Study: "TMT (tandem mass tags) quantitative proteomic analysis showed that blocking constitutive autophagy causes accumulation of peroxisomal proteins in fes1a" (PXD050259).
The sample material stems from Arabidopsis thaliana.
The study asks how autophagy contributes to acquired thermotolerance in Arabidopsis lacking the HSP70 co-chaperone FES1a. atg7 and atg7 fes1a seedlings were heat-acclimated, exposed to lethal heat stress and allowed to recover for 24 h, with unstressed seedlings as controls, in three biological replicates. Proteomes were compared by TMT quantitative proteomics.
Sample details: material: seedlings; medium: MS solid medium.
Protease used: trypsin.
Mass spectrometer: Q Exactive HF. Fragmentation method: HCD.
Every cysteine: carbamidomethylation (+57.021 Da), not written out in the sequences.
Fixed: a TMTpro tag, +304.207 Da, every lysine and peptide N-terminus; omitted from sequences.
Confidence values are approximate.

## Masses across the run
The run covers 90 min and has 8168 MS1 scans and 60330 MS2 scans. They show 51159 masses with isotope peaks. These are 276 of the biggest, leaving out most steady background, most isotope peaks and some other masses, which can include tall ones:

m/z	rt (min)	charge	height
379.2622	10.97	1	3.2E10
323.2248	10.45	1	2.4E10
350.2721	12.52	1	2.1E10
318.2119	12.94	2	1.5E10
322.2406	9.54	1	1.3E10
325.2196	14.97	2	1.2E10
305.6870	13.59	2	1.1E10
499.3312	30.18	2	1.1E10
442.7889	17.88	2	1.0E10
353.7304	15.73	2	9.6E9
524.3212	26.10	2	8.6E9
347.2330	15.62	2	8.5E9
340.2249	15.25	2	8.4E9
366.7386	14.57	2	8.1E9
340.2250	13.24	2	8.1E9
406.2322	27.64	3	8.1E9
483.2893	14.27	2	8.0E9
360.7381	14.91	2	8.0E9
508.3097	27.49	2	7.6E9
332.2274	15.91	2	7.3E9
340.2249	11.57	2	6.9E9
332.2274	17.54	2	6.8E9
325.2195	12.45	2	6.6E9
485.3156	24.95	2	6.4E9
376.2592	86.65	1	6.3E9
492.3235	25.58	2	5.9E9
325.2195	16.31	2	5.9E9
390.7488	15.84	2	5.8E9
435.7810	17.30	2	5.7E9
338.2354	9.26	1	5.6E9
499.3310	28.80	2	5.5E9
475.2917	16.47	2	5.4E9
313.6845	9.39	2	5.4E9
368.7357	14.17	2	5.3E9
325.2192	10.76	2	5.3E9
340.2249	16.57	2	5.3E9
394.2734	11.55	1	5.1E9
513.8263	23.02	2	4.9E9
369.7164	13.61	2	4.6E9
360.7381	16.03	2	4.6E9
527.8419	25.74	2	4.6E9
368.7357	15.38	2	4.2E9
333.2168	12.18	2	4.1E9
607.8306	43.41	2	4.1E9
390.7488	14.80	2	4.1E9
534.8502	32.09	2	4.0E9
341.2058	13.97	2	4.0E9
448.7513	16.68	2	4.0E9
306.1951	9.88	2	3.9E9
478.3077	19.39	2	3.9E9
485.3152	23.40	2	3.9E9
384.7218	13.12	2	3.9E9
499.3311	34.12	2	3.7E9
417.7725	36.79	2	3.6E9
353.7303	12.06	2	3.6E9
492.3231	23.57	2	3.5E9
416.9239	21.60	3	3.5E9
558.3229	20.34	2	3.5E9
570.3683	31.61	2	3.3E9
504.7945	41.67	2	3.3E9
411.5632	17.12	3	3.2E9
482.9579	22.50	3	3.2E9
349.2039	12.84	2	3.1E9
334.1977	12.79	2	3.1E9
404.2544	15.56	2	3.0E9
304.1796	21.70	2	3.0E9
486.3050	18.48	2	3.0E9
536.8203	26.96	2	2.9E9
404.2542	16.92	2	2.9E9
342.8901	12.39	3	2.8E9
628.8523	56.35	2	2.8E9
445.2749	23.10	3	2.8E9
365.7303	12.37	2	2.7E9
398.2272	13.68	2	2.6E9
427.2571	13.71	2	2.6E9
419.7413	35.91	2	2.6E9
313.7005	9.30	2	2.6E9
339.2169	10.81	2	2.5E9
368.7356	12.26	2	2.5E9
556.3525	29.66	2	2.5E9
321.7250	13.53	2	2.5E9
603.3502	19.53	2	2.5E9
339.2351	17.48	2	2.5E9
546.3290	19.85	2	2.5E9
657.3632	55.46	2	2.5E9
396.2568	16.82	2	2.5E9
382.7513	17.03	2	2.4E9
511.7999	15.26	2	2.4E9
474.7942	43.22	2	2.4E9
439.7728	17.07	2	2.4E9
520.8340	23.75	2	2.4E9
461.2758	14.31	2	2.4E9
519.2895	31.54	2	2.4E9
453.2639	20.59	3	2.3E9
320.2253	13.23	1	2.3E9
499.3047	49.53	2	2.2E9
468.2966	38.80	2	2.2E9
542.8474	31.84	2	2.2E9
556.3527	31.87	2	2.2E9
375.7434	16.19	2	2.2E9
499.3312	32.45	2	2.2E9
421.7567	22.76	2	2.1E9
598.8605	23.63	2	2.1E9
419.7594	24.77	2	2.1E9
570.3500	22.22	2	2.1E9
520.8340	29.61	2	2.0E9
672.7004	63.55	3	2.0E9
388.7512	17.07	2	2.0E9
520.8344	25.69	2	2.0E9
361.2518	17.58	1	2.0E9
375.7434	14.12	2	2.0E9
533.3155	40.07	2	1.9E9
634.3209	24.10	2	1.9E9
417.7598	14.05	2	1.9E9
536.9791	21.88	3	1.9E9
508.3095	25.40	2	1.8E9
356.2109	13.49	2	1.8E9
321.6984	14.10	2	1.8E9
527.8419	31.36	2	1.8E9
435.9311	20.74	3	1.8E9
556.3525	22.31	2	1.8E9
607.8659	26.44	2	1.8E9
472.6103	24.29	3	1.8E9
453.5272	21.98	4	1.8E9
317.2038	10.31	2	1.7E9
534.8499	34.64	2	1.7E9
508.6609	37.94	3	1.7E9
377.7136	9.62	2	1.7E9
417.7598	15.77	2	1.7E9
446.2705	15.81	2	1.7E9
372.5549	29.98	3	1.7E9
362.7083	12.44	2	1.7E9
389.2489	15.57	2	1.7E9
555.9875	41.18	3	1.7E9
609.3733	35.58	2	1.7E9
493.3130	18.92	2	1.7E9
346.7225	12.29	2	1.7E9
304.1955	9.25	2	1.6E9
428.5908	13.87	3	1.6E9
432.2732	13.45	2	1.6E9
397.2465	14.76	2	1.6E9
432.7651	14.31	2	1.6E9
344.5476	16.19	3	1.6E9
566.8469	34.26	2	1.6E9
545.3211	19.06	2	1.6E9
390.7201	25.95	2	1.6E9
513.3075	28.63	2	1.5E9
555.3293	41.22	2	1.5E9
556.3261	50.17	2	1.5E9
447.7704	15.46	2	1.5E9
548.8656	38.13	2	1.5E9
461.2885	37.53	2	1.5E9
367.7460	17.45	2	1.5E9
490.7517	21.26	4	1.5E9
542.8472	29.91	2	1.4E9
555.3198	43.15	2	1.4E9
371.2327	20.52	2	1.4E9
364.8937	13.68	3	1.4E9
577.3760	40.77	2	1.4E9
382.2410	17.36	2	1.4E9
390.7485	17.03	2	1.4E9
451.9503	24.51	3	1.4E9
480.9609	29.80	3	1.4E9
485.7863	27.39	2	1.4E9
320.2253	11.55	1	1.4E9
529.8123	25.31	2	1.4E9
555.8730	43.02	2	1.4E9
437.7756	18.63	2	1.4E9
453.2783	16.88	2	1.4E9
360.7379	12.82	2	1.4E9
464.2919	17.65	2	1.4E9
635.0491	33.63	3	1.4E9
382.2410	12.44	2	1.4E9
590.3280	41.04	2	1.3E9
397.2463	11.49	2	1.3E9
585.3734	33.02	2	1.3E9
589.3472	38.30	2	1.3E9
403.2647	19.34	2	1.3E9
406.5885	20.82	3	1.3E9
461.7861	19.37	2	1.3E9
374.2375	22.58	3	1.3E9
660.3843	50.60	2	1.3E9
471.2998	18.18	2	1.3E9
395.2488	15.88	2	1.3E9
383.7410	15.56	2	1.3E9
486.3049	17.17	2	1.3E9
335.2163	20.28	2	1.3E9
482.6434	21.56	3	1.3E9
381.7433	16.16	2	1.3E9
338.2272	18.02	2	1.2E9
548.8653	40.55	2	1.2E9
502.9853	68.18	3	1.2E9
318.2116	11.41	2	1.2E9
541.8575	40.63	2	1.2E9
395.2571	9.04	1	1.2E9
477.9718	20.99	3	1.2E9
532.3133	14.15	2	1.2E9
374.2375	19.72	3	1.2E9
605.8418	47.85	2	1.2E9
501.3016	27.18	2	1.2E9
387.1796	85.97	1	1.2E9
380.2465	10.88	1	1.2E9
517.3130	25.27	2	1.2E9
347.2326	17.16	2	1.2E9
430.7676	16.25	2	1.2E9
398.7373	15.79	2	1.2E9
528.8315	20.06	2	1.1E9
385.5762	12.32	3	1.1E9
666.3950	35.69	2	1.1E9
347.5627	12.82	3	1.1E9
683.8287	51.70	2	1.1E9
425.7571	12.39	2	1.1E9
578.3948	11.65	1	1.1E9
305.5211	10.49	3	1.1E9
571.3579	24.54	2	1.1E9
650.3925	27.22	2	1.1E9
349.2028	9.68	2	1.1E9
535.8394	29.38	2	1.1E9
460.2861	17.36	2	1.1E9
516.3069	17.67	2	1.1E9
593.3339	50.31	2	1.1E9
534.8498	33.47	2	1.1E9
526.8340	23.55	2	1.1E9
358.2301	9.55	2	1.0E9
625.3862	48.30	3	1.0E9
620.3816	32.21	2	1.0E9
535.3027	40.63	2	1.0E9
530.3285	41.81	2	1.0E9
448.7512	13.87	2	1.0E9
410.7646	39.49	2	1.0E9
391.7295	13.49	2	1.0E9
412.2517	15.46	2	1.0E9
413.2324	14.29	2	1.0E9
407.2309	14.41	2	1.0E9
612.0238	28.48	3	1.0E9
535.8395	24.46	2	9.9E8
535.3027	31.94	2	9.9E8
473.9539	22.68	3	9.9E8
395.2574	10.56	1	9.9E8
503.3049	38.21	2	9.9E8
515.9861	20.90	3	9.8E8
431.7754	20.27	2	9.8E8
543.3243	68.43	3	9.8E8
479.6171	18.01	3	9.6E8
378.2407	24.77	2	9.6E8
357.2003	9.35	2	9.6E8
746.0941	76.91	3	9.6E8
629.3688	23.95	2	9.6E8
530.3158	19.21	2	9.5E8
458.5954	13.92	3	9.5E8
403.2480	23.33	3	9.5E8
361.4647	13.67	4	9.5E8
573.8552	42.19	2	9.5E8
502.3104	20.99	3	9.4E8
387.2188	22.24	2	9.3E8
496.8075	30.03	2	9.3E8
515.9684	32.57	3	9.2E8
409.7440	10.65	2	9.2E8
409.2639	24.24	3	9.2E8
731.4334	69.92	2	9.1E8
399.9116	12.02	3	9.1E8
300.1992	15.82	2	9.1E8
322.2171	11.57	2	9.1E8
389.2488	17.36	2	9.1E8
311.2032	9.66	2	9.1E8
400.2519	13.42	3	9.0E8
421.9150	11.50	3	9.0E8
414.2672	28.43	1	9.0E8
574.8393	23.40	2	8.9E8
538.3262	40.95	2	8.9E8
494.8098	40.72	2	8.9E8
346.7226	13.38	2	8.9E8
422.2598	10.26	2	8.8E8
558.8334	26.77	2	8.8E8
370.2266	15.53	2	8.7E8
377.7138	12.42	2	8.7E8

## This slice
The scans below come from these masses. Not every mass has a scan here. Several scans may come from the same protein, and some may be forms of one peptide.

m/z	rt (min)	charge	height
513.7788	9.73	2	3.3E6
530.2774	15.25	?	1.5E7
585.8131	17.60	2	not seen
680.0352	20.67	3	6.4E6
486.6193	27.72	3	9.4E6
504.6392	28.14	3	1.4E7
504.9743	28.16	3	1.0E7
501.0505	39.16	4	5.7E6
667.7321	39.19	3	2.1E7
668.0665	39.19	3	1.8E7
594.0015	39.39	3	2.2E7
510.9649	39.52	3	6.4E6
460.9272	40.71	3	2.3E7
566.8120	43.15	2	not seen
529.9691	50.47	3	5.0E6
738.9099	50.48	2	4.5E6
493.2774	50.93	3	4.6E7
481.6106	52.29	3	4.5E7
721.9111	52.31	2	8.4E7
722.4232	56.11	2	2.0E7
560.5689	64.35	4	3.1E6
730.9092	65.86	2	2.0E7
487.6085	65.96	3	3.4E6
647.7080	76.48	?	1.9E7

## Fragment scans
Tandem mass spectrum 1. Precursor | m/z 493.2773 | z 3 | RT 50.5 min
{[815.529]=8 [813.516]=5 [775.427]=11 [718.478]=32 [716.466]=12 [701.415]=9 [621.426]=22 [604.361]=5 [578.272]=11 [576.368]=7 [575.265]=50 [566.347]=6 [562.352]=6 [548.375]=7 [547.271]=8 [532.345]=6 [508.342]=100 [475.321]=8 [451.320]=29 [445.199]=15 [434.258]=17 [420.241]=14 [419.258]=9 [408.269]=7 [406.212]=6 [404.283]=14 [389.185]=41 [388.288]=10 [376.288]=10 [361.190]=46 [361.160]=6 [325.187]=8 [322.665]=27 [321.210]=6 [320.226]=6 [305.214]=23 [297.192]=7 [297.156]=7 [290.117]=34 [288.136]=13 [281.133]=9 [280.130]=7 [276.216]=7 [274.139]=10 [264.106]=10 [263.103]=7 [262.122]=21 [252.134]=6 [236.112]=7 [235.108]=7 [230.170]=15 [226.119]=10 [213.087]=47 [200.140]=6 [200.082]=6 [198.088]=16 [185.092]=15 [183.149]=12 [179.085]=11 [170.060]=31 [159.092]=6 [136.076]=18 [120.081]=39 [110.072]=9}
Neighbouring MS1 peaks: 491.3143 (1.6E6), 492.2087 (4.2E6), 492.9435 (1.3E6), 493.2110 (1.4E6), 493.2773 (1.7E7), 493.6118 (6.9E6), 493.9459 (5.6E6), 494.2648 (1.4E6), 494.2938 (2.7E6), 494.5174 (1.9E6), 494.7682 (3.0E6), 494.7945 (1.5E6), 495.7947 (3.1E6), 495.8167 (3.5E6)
Labelled peaks: 578.272: y5; 434.258: b1 +E; 701.415: b4 +PIG; 305.214: tag ion
Assignment: EPIGVVSVCGR with an M+1 precursor [very low] or VAECFDK with an M+1 precursor [very low]
The evidence is split between these peptides.

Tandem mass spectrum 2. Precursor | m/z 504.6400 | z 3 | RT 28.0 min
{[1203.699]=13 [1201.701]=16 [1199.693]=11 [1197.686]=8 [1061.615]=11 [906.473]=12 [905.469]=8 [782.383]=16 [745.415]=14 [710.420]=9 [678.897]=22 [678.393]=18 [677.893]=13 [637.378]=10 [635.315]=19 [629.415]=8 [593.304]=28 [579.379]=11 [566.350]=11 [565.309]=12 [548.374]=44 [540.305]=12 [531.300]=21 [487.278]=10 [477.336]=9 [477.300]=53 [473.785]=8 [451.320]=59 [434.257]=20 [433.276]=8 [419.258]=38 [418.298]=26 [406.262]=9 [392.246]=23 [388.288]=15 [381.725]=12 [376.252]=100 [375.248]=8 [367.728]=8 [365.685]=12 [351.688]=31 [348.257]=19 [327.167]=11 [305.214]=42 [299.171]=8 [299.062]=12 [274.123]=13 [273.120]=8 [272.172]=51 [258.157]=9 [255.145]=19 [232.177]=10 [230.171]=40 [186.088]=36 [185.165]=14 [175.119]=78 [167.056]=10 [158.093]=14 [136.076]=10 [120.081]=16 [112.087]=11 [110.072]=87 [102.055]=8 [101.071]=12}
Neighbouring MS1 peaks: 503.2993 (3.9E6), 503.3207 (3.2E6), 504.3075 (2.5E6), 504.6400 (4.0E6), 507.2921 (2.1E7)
Labelled peaks: 451.320: y1 +K; 566.350: y2 +D; 637.378: y3 +A; 381.725: b4++; 473.785: b6++ +LA; 531.300: b7++ +D; 745.415: b4-NH3; 102.055: immonium E; 112.087: immonium R-NH3; 305.214: tag ion
Assignment: RATELADK [high]

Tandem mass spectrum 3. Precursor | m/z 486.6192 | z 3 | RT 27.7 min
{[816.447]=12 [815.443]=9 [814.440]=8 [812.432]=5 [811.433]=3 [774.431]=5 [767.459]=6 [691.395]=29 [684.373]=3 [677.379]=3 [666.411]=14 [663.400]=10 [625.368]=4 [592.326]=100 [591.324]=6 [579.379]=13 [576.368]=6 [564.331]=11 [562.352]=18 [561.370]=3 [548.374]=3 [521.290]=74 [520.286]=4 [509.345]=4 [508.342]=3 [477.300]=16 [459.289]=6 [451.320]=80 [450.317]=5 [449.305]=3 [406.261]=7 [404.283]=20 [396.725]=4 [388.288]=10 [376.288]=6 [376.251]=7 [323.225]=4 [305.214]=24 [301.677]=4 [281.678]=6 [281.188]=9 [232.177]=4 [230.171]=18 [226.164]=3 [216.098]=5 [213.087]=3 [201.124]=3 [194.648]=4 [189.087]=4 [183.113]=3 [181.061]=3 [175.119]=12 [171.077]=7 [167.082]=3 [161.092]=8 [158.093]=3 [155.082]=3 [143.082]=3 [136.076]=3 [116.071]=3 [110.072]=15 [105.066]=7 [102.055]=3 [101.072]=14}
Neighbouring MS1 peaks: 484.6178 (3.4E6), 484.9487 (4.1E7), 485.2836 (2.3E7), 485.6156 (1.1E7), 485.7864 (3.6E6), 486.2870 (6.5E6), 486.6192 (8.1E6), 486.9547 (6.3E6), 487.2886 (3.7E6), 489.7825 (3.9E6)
Labelled peaks: 451.320: y1 +K; 226.164: y1++; 579.379: y2 +Q; 666.411: y3 +S; 767.459: y4 +T; 406.261: b1 +T; 521.290: b2 +D; 592.326: b3 +A; 691.395: b4 +V; 561.370: y2-H2O; 562.352: y2-NH3; 281.678: y2-NH3++; 774.431: b5-H2O; 564.331: a3; 663.400: a4; 161.092: int. TS-CO; 171.077: int. TS-H2O; 183.113: int. VT-H2O; 189.087: int. TS; 201.124: int. VT; 216.098: int. SQ; 101.072: immonium Q; 305.214: tag ion
Assignment: TDAVTSQK [very high]

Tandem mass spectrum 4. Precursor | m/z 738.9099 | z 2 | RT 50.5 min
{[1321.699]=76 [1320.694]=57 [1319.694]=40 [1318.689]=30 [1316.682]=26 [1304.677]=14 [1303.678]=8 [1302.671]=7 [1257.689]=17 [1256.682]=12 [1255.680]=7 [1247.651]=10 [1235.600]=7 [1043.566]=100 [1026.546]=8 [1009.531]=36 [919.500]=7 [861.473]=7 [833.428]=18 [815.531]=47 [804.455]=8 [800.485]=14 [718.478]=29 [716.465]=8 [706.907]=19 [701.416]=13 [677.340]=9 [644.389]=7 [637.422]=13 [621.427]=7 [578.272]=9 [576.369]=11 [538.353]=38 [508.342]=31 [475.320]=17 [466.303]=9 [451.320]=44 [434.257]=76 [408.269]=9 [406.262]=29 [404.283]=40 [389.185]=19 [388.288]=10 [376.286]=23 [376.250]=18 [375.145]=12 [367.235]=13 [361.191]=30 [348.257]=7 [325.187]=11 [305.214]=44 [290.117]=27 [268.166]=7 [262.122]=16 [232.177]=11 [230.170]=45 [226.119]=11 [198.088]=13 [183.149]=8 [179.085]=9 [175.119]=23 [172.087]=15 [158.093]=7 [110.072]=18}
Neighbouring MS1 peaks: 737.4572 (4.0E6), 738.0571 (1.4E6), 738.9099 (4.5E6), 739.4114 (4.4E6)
Labelled peaks: 175.119: y1 +R; 578.272: y5; 677.340: y6 +V; 833.428: y8 +GV; 1043.566: y10 +PI; 434.257: b1 +E; 644.389: b3 +PI; 701.416: b4 +G; 800.485: b5 +V; 158.093: y1-NH3; 375.145: y3-NH3; 1026.546: y10-NH3; 406.262: a1; 268.166: int. PIG; 367.235: int. PIGV; 466.303: int. PIGVV; 305.214: tag ion
Assignment: EPIGVVSVCGR [very high]
Probable second peptide in the scan: AVTGGGGGGGGSDVELVSK/3 at m/z 738.07, with 451.320: y1; 475.320: b2; 538.353: y2; 576.369: b3; 637.422: y3; 804.455: b7; 861.473: b8

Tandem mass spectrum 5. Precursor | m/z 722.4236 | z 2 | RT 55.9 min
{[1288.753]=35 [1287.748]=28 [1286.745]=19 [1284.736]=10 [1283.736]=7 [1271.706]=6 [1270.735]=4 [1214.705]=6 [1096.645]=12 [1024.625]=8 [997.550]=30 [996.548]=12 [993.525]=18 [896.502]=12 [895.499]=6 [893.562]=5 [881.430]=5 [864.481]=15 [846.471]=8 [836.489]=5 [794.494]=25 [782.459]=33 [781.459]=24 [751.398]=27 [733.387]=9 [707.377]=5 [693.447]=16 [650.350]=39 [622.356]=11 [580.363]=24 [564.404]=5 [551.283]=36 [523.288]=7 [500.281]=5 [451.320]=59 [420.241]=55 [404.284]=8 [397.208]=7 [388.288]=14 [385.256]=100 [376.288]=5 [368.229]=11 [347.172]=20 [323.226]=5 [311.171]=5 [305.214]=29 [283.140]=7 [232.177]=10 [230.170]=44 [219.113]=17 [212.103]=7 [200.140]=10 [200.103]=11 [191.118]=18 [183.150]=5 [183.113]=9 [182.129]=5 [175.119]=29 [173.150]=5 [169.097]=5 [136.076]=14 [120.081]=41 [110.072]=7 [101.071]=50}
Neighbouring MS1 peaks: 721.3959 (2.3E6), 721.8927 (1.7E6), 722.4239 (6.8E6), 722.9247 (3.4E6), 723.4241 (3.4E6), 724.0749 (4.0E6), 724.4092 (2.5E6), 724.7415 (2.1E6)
Labelled peaks: 451.320: y1 +K; 580.363: y2 +E; 693.447: y3 +L; 794.494: y4 +T; 893.562: y5 +V; 420.241: b1 +D; 551.283: b2 +M; 650.350: b3 +V; 751.398: b4 +T; 864.481: b5 +L; 993.525: b6 +E; 733.387: b4-H2O; 846.471: b5-H2O; 523.288: a2; 622.356: a3; 836.489: a5; 305.214: tag ion
Assignment: DMVTLEK [very high]

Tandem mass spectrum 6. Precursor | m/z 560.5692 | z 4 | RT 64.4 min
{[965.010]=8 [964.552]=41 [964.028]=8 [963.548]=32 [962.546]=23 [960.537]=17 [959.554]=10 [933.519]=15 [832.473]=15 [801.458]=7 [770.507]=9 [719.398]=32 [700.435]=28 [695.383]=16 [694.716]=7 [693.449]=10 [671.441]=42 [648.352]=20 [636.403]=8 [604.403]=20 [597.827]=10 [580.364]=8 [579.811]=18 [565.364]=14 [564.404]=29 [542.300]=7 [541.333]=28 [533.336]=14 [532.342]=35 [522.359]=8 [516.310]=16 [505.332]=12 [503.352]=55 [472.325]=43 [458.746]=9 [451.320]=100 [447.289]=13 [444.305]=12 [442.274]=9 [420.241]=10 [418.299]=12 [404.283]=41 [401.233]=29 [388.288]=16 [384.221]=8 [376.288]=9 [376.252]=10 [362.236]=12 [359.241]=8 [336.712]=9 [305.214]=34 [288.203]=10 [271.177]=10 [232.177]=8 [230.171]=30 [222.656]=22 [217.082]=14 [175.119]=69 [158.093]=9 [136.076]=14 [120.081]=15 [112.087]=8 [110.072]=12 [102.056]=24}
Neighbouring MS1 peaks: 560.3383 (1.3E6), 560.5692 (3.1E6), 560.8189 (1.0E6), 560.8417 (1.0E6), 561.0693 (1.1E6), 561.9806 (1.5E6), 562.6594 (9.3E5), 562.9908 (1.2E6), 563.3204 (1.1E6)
Labelled peaks: 175.119: y1 +R; 288.203: y2 +L; 444.305: y3 +R; 222.656: y3++; 336.712: y5++ +LD; 801.458: y6 +E; 401.233: y6++; 458.746: y7++ +D; 579.811: y9++ +LE; 541.333: b4++; 158.093: y1-NH3; 271.177: y2-NH3; 542.300: y4-NH3; 102.056: immonium E; 112.087: immonium R-NH3; 305.214: tag ion
Assignment: QKTDLEDELDRLR [very high]

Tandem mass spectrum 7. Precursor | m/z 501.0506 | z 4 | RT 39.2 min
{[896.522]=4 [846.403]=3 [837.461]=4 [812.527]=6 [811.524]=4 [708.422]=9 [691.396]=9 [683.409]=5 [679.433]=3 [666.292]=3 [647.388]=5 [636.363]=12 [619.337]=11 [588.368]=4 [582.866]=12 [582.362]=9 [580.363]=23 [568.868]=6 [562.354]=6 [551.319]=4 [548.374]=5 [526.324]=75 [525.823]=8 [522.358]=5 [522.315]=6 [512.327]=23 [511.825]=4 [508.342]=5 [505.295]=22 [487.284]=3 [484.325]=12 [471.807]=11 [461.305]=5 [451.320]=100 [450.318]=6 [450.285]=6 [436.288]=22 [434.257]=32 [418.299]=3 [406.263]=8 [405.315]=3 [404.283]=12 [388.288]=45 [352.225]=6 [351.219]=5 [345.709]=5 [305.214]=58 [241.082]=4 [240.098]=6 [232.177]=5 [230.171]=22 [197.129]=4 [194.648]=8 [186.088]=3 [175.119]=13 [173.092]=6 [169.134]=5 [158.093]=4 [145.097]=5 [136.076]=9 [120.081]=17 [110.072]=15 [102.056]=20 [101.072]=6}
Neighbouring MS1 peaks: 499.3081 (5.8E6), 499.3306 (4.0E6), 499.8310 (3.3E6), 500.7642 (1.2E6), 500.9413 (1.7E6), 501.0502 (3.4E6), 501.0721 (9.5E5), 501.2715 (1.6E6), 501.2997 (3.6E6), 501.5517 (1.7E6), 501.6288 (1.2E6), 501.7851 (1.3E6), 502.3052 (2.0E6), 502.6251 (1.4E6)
Labelled peaks: 451.320: y1 +K; 580.363: y2 +E; 708.422: y3 +Q; 837.461: y4 +E; 434.257: b1 +E; 505.295: b2 +A; 619.337: b3 +N; 526.324: b4++ +K; 582.866: b5++ +L; 647.388: b6++ +E; 562.354: y2-H2O; 691.396: y3-NH3; 345.709: y3-H2O++; 683.409: y6-NH3++; 487.284: b2-H2O; 406.263: a1; 158.093: int. AN-CO; 186.088: int. AN; 101.072: immonium Q; 102.056: immonium E; 305.214: tag ion
Assignment: EANKLEQEK [very high]

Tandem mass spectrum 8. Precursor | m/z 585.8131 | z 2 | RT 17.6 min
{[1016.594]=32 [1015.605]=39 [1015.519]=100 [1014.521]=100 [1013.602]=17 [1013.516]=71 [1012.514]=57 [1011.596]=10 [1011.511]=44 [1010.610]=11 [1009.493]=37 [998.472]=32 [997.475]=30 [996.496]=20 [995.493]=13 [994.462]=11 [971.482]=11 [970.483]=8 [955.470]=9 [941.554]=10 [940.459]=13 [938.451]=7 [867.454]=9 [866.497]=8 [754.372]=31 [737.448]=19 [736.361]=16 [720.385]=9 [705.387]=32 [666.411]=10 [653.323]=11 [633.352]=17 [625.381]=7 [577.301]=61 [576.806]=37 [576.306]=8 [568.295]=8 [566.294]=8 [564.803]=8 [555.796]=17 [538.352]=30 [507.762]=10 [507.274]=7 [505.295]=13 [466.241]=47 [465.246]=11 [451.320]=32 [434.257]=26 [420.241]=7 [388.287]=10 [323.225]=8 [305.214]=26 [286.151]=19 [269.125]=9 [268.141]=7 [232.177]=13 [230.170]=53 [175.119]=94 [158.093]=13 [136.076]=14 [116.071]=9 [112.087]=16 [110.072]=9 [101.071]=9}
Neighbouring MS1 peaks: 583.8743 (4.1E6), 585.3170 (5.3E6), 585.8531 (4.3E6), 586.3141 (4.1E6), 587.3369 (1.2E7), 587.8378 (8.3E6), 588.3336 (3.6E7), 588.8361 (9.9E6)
Labelled peaks: 175.119: y1 +R; 705.387: y6; 465.246: b1 +C; 566.294: b2 +T; 653.323: b3 +S; 754.372: b4 +T; 867.454: b5 +I; 158.093: y1-NH3; 286.151: y2-NH3; 736.361: b4-H2O; 576.306: precursor-H2O++; 576.806: precursor-NH3++; 101.071: immonium Q; 112.087: immonium R-NH3; 305.214: tag ion
Assignment: CTSTIQR with an M+1 precursor [high] or CTSTIQ(deam)R [very low]
Deamidation and a 13C precursor both add about 1 Da.

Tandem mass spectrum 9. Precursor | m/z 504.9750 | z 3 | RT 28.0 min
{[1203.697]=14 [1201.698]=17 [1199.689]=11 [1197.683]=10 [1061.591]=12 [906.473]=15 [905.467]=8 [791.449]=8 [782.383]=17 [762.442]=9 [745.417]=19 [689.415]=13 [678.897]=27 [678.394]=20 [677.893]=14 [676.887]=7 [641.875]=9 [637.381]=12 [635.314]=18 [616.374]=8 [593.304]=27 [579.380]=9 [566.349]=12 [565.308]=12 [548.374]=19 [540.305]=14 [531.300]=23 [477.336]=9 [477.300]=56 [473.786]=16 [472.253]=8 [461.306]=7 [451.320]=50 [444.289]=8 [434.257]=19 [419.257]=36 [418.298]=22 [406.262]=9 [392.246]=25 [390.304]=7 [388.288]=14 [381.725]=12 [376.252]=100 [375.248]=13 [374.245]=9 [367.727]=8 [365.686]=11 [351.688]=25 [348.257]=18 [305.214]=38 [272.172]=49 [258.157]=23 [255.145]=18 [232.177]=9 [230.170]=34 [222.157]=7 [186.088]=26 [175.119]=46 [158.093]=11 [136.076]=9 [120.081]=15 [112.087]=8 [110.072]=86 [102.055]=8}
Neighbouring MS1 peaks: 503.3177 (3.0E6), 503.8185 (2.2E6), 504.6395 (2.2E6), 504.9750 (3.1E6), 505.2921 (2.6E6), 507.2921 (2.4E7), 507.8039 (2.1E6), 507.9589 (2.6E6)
Labelled peaks: 451.320: y1 +K; 566.349: y2 +D; 637.381: y3 +A; 762.442: b4; 381.725: b4++; 473.786: b6++ +LA; 1061.591: b7 +D; 531.300: b7++; 616.374: b3-NH3; 745.417: b4-NH3; 102.055: immonium E; 112.087: immonium R-NH3; 305.214: tag ion
Assignment: RATELADK with an M+1 precursor [moderate]

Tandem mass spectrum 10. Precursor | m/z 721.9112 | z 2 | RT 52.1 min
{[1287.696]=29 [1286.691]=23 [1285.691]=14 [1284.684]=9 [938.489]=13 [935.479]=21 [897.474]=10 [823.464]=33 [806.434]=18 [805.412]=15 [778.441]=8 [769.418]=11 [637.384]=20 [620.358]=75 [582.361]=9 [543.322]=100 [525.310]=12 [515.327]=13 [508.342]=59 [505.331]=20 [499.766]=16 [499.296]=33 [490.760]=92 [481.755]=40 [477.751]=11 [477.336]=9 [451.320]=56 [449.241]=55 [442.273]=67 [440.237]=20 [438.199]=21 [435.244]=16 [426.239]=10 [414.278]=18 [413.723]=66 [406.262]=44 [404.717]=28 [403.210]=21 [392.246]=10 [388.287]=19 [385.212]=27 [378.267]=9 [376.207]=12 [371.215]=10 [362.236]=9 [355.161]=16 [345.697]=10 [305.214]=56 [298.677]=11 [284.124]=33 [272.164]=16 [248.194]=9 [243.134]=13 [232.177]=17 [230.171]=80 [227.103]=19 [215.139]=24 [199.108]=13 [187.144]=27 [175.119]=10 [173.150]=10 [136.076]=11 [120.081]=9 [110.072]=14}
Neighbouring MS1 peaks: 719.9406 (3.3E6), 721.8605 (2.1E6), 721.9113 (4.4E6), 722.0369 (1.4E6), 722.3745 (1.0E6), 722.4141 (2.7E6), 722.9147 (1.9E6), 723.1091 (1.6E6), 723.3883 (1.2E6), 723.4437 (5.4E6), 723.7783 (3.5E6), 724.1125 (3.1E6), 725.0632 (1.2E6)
Labelled peaks: 451.320: y1 +K; 508.342: y2 +G; 637.384: y3 +E; 823.464: y4 +W; 938.489: y5 +D; 406.262: b1 +T; 505.331: b2 +V; 620.358: b3 +D; 806.434: b4 +W; 935.479: b5 +E; 378.267: a1; 477.336: a2; 778.441: a4; 305.214: tag ion
Assignment: TVDWEGK [very high]

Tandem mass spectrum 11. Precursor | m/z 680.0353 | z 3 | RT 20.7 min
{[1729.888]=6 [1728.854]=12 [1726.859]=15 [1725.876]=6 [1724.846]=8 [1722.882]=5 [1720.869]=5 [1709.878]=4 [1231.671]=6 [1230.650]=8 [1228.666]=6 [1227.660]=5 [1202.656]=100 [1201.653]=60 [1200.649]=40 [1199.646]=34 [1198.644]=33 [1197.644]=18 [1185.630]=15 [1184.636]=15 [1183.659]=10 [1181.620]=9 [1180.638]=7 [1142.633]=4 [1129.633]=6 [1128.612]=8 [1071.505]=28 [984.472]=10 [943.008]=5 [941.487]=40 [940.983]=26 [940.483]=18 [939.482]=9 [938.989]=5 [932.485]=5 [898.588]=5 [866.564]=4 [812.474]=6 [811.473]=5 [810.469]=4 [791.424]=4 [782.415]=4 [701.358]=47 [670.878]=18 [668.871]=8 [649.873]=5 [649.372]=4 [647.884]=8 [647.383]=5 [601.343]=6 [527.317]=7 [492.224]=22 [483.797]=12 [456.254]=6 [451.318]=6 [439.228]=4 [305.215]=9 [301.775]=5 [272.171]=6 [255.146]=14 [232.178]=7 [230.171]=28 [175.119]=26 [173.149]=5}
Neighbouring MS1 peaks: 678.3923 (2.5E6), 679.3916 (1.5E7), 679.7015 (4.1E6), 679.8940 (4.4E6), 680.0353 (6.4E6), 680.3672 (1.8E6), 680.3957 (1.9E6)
Labelled peaks: 175.119: y1 +R; 272.171: y2 +P; 456.254: y4 +PS; 701.358: y7 +SAS; 984.472: y10 +PAD; 1071.505: y11 +S; 483.797: b4++; 527.317: b5++ +S; 668.871: b8++ +PAD; 791.424: b11++ +SAS; 255.146: y2-NH3; 439.228: y4-NH3; 782.415: b11-H2O++; 305.215: tag ion
Assignment: GGKDSPADSASPSPR with an M+1 precursor [high]

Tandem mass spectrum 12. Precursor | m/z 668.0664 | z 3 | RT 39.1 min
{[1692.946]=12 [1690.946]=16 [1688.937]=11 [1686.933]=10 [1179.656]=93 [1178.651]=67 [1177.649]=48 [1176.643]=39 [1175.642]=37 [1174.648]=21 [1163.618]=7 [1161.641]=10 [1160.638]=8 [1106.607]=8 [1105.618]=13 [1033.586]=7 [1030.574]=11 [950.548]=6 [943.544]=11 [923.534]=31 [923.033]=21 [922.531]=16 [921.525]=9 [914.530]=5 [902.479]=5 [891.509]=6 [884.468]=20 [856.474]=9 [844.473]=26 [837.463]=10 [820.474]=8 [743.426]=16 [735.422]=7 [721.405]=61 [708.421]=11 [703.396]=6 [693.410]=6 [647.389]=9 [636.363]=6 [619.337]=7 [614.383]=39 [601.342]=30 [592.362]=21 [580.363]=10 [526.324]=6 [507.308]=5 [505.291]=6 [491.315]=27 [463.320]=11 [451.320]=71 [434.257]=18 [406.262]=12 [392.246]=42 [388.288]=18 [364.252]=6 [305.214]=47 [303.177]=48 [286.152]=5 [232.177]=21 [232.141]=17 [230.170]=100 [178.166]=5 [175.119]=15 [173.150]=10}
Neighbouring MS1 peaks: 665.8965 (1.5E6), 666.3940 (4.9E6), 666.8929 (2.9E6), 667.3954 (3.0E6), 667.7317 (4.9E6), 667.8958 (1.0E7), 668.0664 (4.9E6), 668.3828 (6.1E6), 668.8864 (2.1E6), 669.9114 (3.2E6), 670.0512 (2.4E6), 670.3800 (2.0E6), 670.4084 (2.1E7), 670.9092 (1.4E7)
Labelled peaks: 451.320: y1 +K; 580.363: y2 +E; 708.421: y3 +Q; 837.463: y4 +E; 950.548: y5 +L; 434.257: b1 +E; 505.291: b2 +A; 619.337: b3 +N; 526.324: b4++ +K; 647.389: b6++ +LE; 406.262: a1; 305.214: tag ion
Assignment: EANKLEQEK with an M+1 precursor [high]

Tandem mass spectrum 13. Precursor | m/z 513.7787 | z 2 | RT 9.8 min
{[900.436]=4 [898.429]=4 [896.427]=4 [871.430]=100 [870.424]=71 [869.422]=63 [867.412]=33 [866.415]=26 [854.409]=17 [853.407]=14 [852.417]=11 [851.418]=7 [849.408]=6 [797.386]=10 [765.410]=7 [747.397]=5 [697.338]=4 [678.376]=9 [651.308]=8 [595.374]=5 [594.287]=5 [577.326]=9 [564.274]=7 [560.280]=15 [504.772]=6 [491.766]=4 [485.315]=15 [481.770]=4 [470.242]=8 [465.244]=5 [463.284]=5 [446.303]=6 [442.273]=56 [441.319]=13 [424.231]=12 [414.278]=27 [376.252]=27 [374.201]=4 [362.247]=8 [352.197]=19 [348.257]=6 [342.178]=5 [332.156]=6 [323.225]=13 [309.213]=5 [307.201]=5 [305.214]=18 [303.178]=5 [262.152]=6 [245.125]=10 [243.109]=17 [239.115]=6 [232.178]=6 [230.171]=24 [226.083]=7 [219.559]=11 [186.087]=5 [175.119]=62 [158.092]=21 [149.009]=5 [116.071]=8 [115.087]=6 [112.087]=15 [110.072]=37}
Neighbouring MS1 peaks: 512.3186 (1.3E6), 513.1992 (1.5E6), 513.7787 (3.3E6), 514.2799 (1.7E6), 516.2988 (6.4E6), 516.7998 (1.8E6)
Labelled peaks: 175.119: y1 +R; 262.152: y2 +S; 564.274: y6; 651.308: y7 +S; 376.252: b1 +A; 463.284: b2 +S; 577.326: b4 +GG; 678.376: b5 +T; 765.410: b6 +S; 158.092: y1-NH3; 245.125: y2-NH3; 332.156: y3-NH3; 747.397: b6-H2O; 348.257: a1; 504.772: precursor-H2O++; 112.087: immonium R-NH3; 305.214: tag ion
Assignment: ASGGTSSR [very high]

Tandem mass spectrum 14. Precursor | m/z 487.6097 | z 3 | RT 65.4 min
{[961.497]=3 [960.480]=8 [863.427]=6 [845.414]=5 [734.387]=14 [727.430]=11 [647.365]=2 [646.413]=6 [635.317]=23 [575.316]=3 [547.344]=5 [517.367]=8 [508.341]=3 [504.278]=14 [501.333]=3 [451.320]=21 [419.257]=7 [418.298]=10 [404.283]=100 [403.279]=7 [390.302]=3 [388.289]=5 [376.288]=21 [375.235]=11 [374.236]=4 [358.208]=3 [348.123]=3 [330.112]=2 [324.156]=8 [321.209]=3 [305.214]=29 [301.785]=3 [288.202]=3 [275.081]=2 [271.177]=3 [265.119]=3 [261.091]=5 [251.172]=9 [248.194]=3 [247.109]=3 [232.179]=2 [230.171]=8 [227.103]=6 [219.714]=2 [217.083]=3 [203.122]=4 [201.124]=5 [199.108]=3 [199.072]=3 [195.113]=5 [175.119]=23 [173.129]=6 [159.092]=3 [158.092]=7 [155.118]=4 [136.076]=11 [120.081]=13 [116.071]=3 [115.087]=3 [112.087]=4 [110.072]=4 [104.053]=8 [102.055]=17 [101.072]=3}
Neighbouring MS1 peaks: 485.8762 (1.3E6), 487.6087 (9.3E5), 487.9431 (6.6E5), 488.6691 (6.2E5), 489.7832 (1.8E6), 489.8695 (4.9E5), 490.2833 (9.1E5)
Labelled peaks: 175.119: y1 +R; 288.202: y2 +I; 375.235: y3 +S; 504.278: y4 +E; 635.317: y5 +M; 734.387: y6 +V; 863.427: y7 +E; 960.480: y8 +P; 404.283: b1 +V; 501.333: b2 +P; 727.430: b4 +PE; 158.092: y1-NH3; 271.177: y2-NH3; 358.208: y3-NH3; 845.414: y7-H2O; 376.288: a1; 173.129: int. SI-CO; 195.113: int. PP; 199.072: int. ES-H2O; 199.108: int. PE-CO; 201.124: int. SI; 217.083: int. ES; 227.103: int. PE; 261.091: int. ME; 324.156: int. PPE; 330.112: int. MES-H2O; 348.123: int. MES; 102.055: immonium E; 104.053: immonium M; 112.087: immonium R-NH3; 305.214: tag ion
Assignment: VPPEVMESIR [very high]

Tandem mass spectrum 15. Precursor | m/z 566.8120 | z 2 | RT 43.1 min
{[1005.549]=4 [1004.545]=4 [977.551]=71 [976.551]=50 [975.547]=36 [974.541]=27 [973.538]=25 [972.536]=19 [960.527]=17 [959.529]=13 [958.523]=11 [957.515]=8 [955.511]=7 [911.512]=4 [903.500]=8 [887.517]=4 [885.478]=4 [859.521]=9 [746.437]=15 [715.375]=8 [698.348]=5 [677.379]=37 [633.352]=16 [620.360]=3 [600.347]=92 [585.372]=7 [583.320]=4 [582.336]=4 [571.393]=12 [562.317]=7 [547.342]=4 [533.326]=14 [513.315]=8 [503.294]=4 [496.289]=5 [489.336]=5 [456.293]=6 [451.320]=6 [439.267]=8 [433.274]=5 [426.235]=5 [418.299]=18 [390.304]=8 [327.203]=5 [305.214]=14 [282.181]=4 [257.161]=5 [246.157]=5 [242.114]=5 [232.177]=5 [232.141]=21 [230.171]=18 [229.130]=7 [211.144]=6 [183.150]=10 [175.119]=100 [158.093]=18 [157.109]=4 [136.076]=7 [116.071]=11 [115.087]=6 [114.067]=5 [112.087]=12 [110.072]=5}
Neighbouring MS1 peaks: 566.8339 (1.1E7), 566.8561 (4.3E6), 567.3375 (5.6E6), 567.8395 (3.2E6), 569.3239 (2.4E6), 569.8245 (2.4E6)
Labelled peaks: no ion series assigned
Assignment: unknown

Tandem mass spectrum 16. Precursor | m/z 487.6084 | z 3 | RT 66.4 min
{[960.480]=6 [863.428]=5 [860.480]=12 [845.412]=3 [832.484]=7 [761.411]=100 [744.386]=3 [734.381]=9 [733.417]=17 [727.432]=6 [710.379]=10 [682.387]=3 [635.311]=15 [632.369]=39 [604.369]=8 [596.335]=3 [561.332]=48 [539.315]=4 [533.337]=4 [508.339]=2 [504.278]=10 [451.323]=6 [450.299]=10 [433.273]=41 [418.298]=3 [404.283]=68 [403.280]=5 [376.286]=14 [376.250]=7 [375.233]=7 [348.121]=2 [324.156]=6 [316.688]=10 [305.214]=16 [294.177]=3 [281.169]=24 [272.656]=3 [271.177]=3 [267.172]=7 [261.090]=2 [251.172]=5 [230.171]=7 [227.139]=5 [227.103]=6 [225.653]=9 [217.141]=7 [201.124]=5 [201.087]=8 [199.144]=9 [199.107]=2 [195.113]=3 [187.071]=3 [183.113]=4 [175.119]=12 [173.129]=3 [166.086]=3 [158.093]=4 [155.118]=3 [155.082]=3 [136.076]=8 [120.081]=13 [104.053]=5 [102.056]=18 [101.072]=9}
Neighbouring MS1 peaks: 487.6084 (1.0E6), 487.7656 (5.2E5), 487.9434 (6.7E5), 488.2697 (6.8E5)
The same precursor as scan 14. Shared peaks include that scan's b4, y1, y3, y4, y5, y6, y7 and y8.
Labelled peaks: 175.119: y1 +R; 375.233: y3 +SI; 504.278: y4 +E; 635.311: y5 +M; 734.381: y6 +V; 863.428: y7 +E; 960.480: y8 +P; 404.283: b1 +V; 727.432: b4 +PPE; 158.093: y1-NH3; 271.177: y2-NH3; 845.412: y7-H2O; 376.286: a1; 324.156: int. PPE; 348.121: int. MES; 102.056: immonium E; 104.053: immonium M; 305.214: tag ion
Assignment: VPPEVMESIR [very high]

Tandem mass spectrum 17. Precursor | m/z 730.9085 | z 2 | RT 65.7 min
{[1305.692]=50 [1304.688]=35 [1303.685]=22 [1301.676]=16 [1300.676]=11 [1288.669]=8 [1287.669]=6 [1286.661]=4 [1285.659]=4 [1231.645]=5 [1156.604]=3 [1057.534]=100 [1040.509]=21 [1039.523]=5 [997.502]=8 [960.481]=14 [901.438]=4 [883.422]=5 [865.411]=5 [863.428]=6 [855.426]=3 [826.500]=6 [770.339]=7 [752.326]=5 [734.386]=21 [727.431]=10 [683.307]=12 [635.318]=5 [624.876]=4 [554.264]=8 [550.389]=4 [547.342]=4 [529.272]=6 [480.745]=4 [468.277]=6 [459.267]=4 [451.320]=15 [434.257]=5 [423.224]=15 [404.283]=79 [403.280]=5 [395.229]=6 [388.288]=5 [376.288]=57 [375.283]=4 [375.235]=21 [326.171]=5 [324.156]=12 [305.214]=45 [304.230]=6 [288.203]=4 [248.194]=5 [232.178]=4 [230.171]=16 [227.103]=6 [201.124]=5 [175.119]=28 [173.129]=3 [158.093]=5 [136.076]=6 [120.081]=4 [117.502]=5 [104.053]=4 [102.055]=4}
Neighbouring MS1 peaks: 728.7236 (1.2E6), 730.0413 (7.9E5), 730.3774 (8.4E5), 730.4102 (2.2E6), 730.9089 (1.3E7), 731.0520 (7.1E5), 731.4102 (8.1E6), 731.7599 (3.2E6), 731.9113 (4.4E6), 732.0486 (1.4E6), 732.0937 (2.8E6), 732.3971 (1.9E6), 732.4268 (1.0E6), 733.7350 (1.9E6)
The same neutral mass as scan 16, in a different charge state. Shared peaks include that scan's b1, b4, y1, y3, y5, y6, y7 and y8.
Labelled peaks: 175.119: y1 +R; 288.203: y2 +I; 375.235: y3 +S; 635.318: y5 +ME; 734.386: y6 +V; 863.428: y7 +E; 960.481: y8 +P; 480.745: y8++; 1057.534: y9 +P; 529.272: y9++; 404.283: b1 +V; 727.431: b4 +PPE; 826.500: b5 +V; 158.093: y1-NH3; 1039.523: y9-H2O; 1040.509: y9-NH3; 376.288: a1; 173.129: int. SI-CO; 201.124: int. SI; 227.103: int. PE; 324.156: int. PPE; 326.171: int. PEV; 423.224: int. PPEV; 554.264: int. PPEVM; 683.307: int. PPEVME; 102.055: immonium E; 104.053: immonium M; 305.214: tag ion
Assignment: VPPEVMESIR [very high]

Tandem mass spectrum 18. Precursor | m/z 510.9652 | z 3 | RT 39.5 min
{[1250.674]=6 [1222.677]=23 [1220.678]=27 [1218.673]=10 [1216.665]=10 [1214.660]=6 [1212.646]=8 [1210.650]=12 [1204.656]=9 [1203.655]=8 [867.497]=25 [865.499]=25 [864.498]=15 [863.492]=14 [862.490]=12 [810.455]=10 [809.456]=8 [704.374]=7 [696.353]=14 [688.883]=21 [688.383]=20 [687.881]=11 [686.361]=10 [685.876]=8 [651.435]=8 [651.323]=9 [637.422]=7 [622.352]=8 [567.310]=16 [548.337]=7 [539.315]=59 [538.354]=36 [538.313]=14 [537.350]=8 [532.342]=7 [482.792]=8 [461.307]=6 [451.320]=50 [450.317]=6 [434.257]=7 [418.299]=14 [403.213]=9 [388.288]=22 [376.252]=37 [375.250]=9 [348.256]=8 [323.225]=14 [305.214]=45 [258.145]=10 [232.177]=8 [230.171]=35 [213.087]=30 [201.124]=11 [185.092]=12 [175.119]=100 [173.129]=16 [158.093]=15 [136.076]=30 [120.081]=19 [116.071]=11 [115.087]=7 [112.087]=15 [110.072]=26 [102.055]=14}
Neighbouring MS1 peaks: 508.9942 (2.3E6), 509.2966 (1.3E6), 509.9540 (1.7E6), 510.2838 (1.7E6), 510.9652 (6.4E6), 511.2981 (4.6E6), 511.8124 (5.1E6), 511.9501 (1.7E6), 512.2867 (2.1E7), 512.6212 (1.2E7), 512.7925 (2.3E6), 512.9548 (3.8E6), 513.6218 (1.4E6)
Labelled peaks: no ion series assigned
Assignment: none found

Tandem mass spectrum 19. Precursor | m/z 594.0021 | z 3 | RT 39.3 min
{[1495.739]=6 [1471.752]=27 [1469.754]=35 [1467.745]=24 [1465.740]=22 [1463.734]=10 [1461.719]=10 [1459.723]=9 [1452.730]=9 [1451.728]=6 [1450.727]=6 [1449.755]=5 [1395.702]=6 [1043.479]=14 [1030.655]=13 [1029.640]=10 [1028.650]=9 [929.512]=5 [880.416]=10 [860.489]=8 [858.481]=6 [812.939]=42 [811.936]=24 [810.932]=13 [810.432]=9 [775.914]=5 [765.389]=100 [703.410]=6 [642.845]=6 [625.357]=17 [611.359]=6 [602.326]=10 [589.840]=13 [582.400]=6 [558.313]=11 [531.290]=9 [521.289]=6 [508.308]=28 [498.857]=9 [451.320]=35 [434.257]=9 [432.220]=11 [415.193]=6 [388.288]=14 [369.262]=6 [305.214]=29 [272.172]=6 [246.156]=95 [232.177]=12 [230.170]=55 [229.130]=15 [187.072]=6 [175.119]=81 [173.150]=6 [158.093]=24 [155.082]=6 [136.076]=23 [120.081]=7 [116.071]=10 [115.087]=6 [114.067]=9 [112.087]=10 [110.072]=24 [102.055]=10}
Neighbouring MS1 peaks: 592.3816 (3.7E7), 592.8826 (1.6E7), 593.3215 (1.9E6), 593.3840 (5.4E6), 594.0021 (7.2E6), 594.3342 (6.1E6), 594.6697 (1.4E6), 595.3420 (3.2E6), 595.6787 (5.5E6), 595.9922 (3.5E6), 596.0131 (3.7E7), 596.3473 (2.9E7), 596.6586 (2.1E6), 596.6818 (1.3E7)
Labelled peaks: 175.119: y1 +R; 246.156: y2 +A; 432.220: y4 +GE; 531.290: y5 +V; 602.326: y6 +A; 765.389: y7 +Y; 880.416: y8 +D; 1043.479: y9 +Y; 369.262: b1++ +K; 508.308: b3++ +YD; 589.840: b4++ +Y; 625.357: b5++ +A; 703.410: b7++ +VG; 158.093: y1-NH3; 229.130: y2-NH3; 415.193: y4-NH3; 187.072: int. GE; 102.055: immonium E; 112.087: immonium R-NH3; 136.076: immonium Y; 305.214: tag ion
Assignment: KYDYAVGEAR [very high]

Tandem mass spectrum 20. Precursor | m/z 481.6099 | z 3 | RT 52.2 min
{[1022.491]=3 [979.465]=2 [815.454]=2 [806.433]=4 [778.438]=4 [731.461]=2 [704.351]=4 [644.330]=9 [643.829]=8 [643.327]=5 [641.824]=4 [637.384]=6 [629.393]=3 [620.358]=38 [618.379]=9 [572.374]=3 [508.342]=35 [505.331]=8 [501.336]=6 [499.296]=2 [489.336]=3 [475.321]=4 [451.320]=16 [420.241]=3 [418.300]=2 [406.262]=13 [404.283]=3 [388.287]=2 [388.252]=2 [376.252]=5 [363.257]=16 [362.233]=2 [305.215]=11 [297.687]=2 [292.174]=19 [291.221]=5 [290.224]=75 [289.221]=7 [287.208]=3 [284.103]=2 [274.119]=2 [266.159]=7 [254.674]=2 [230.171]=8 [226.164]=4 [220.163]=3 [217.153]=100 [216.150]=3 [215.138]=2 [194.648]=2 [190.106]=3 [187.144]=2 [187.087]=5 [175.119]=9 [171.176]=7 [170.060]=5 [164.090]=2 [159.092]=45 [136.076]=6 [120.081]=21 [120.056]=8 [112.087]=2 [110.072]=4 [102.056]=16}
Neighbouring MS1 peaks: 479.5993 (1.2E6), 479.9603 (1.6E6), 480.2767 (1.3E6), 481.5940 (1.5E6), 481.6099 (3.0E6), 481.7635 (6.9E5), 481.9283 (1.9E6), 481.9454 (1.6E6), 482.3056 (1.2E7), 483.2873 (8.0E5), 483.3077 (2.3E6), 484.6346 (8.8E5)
The same neutral mass as scan 10, at another charge and at about the same time. The peaks in common include scan 10's b1, b2, b3, b4, y1, y2 and y3.
Labelled peaks: 451.320: y1 +K; 226.164: y1++; 508.342: y2 +G; 254.674: y2++; 637.384: y3 +E; 406.262: b1 +T; 505.331: b2 +V; 620.358: b3 +D; 806.433: b4 +W; 778.438: a4; 102.056: immonium E; 159.092: immonium W; 305.215: tag ion
Assignment: TVDWEGK [very high]

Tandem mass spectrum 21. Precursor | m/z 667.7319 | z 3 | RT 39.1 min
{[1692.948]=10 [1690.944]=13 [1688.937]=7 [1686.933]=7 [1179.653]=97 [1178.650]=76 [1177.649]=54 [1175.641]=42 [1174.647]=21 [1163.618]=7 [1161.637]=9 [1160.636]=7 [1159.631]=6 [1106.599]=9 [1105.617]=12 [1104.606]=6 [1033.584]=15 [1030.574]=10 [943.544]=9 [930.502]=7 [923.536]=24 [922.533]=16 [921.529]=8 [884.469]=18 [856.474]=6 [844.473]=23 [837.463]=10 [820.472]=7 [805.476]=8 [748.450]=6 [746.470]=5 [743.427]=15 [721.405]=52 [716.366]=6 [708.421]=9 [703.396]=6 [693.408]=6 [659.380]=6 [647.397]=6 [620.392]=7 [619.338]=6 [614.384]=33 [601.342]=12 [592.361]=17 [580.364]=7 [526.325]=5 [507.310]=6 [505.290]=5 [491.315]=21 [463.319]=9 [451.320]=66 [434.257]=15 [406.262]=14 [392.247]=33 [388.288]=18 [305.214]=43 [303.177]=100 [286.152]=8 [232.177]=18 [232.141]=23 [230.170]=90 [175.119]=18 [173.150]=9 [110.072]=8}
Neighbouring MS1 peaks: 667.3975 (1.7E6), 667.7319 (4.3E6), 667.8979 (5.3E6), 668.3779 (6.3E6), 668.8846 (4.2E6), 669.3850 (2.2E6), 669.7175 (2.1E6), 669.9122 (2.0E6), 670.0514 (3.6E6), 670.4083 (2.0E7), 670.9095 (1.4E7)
Same neutral mass as scan 7, in a different charge state and at about the same time. The peaks in common include that scan's b1, b2, b3, b4++, y1, y2, y3 and y4.
Labelled peaks: 451.320: y1 +K; 580.364: y2 +E; 708.421: y3 +Q; 837.463: y4 +E; 434.257: b1 +E; 505.290: b2 +A; 619.338: b3 +N; 526.325: b4++ +K; 406.262: a1; 305.214: tag ion
Assignment: EANKLEQEK [high]
Probable second peptide in the scan: TTIDAGLGQR/2 at m/z 668.38, with 175.119: y1; 303.177: y2; 507.310: b2; 601.342: y6; 620.392: b3; 716.366: y7; 930.502: y9; 1033.584: b8; 1161.637: b9

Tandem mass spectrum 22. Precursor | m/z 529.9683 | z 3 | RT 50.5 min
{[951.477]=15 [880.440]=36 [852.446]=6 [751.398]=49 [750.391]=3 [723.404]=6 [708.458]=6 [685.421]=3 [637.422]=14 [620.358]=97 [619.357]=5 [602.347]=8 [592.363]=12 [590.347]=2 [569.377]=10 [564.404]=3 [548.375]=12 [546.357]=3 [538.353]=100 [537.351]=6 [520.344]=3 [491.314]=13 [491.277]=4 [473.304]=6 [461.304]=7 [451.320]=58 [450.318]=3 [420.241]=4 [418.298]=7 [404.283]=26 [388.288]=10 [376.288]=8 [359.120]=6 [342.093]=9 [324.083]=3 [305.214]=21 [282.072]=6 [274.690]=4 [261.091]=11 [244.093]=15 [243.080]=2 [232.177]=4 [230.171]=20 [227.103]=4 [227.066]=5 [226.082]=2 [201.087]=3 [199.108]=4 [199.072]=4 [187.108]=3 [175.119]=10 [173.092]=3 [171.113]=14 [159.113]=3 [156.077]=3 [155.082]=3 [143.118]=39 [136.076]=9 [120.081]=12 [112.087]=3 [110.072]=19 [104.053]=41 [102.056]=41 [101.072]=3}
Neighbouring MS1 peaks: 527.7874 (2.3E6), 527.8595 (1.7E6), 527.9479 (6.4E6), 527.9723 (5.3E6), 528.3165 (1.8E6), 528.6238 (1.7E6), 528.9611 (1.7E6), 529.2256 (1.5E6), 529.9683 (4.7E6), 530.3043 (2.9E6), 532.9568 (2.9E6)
Labelled peaks: 451.320: y1 +K; 538.353: y2 +S; 637.422: y3 +V; 708.458: y4 +A; 404.283: b1 +V; 491.314: b2 +S; 620.358: b3 +E; 751.398: b4 +M; 880.440: b5 +E; 951.477: b6 +A; 520.344: y2-H2O; 473.304: b2-H2O; 602.347: b3-H2O; 376.288: a1; 592.363: a3; 723.404: a4; 852.446: a5; 143.118: int. AV-CO; 159.113: int. VS-CO; 171.113: int. AV; 173.092: int. EA-CO; 187.108: int. VS; 201.087: int. EA; 243.080: int. EM-H2O; 261.091: int. EM; 102.056: immonium E; 104.053: immonium M; 305.214: tag ion
Assignment: VSEMEAVSK [very high]

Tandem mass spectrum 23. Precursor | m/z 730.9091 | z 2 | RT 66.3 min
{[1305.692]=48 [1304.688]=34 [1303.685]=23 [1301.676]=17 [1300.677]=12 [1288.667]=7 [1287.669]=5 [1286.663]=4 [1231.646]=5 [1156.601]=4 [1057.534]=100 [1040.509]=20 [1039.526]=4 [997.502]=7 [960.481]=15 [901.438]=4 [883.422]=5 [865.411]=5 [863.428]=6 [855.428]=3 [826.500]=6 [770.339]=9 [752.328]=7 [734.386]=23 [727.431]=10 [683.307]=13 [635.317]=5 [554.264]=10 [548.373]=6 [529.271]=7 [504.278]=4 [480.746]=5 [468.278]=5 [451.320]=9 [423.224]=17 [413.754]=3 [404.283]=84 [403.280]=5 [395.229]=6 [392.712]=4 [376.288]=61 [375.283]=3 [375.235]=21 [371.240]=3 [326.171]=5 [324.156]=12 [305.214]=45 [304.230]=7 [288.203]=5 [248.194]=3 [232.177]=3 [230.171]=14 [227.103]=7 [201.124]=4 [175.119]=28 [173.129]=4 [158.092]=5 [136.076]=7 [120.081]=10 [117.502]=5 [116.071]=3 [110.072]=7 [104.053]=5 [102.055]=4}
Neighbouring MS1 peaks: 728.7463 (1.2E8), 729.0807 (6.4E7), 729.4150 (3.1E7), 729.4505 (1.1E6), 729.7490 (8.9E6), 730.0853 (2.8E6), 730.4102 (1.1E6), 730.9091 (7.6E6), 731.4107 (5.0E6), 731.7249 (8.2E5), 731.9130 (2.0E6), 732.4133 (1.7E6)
The same neutral mass as scan 16, at another charge and at about the same time. Recurring here: that scan's b4, y1, y3, y4, y5, y6, y7 and y8.
Labelled peaks: 175.119: y1 +R; 288.203: y2 +I; 375.235: y3 +S; 504.278: y4 +E; 635.317: y5 +M; 734.386: y6 +V; 863.428: y7 +E; 960.481: y8 +P; 480.746: y8++; 1057.534: y9 +P; 529.271: y9++; 404.283: b1 +V; 727.431: b4 +PPE; 826.500: b5 +V; 158.092: y1-NH3; 1039.526: y9-H2O; 1040.509: y9-NH3; 376.288: a1; 173.129: int. SI-CO; 201.124: int. SI; 227.103: int. PE; 324.156: int. PPE; 326.171: int. PEV; 423.224: int. PPEV; 554.264: int. PPEVM; 683.307: int. PPEVME; 102.055: immonium E; 104.053: immonium M; 305.214: tag ion
Assignment: VPPEVMESIR [very high]

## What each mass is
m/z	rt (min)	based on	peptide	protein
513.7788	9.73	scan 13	ASGGTSSR	GBPL3
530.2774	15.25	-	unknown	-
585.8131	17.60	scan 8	CTSTIQR with an M+1 precursor	GBPL3
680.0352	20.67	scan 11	GGKDSPADSASPSPR with an M+1 precursor	GBPL3
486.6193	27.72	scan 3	TDAVTSQK	GBPL3
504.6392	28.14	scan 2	RATELADK	GBPL3
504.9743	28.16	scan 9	RATELADK with an M+1 precursor (uncertain)	GBPL3, if the peptide is right
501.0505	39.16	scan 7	EANKLEQEK	GBPL3
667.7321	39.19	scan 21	EANKLEQEK	GBPL3
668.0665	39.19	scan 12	EANKLEQEK with an M+1 precursor	GBPL3
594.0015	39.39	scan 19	KYDYAVGEAR	GBPL3
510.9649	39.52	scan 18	unknown	-
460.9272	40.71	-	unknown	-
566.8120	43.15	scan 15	unknown	-
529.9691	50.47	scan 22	VSEMEAVSK	GBPL3
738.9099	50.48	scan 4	EPIGVVSVCGR	GBPL3
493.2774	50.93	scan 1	EPIGVVSVCGR with an M+1 precursor (only a guess)	GBPL3, if the peptide is right
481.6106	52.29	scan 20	TVDWEGK	hypothetical protein (A0A7G2F3G0)
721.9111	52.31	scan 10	TVDWEGK	hypothetical protein (A0A7G2F3G0)
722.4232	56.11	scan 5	DMVTLEK	hypothetical protein (A0A7G2F3G0)
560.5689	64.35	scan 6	QKTDLEDELDRLR	GBPL3
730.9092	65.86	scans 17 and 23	VPPEVMESIR	hypothetical protein (A0A7G2F3G0)
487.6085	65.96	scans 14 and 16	VPPEVMESIR	hypothetical protein (A0A7G2F3G0)
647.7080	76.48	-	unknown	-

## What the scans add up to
- Scans 2, 3, 4, 6, 7, 8, 11, 12, 13, 19, 21 and 22: 10 peptides of Guanylate-binding family protein (GBPL3, F4KG14). These scans cover residues 8-22, 68-78, 191-198, 436-442, 652-661, 762-770, 800-807, 810-817 and 846-867 of its 1082 residues. Scans 1 and 9 may belong here too.
- Scans 5, 10, 14, 16, 17, 20 and 23: 3 peptides of hypothetical protein (AT9943_LOCUS17567, A0A7G2F3G0). These scans cover residues 81-90, 519-525 and 719-725 of its 752 residues.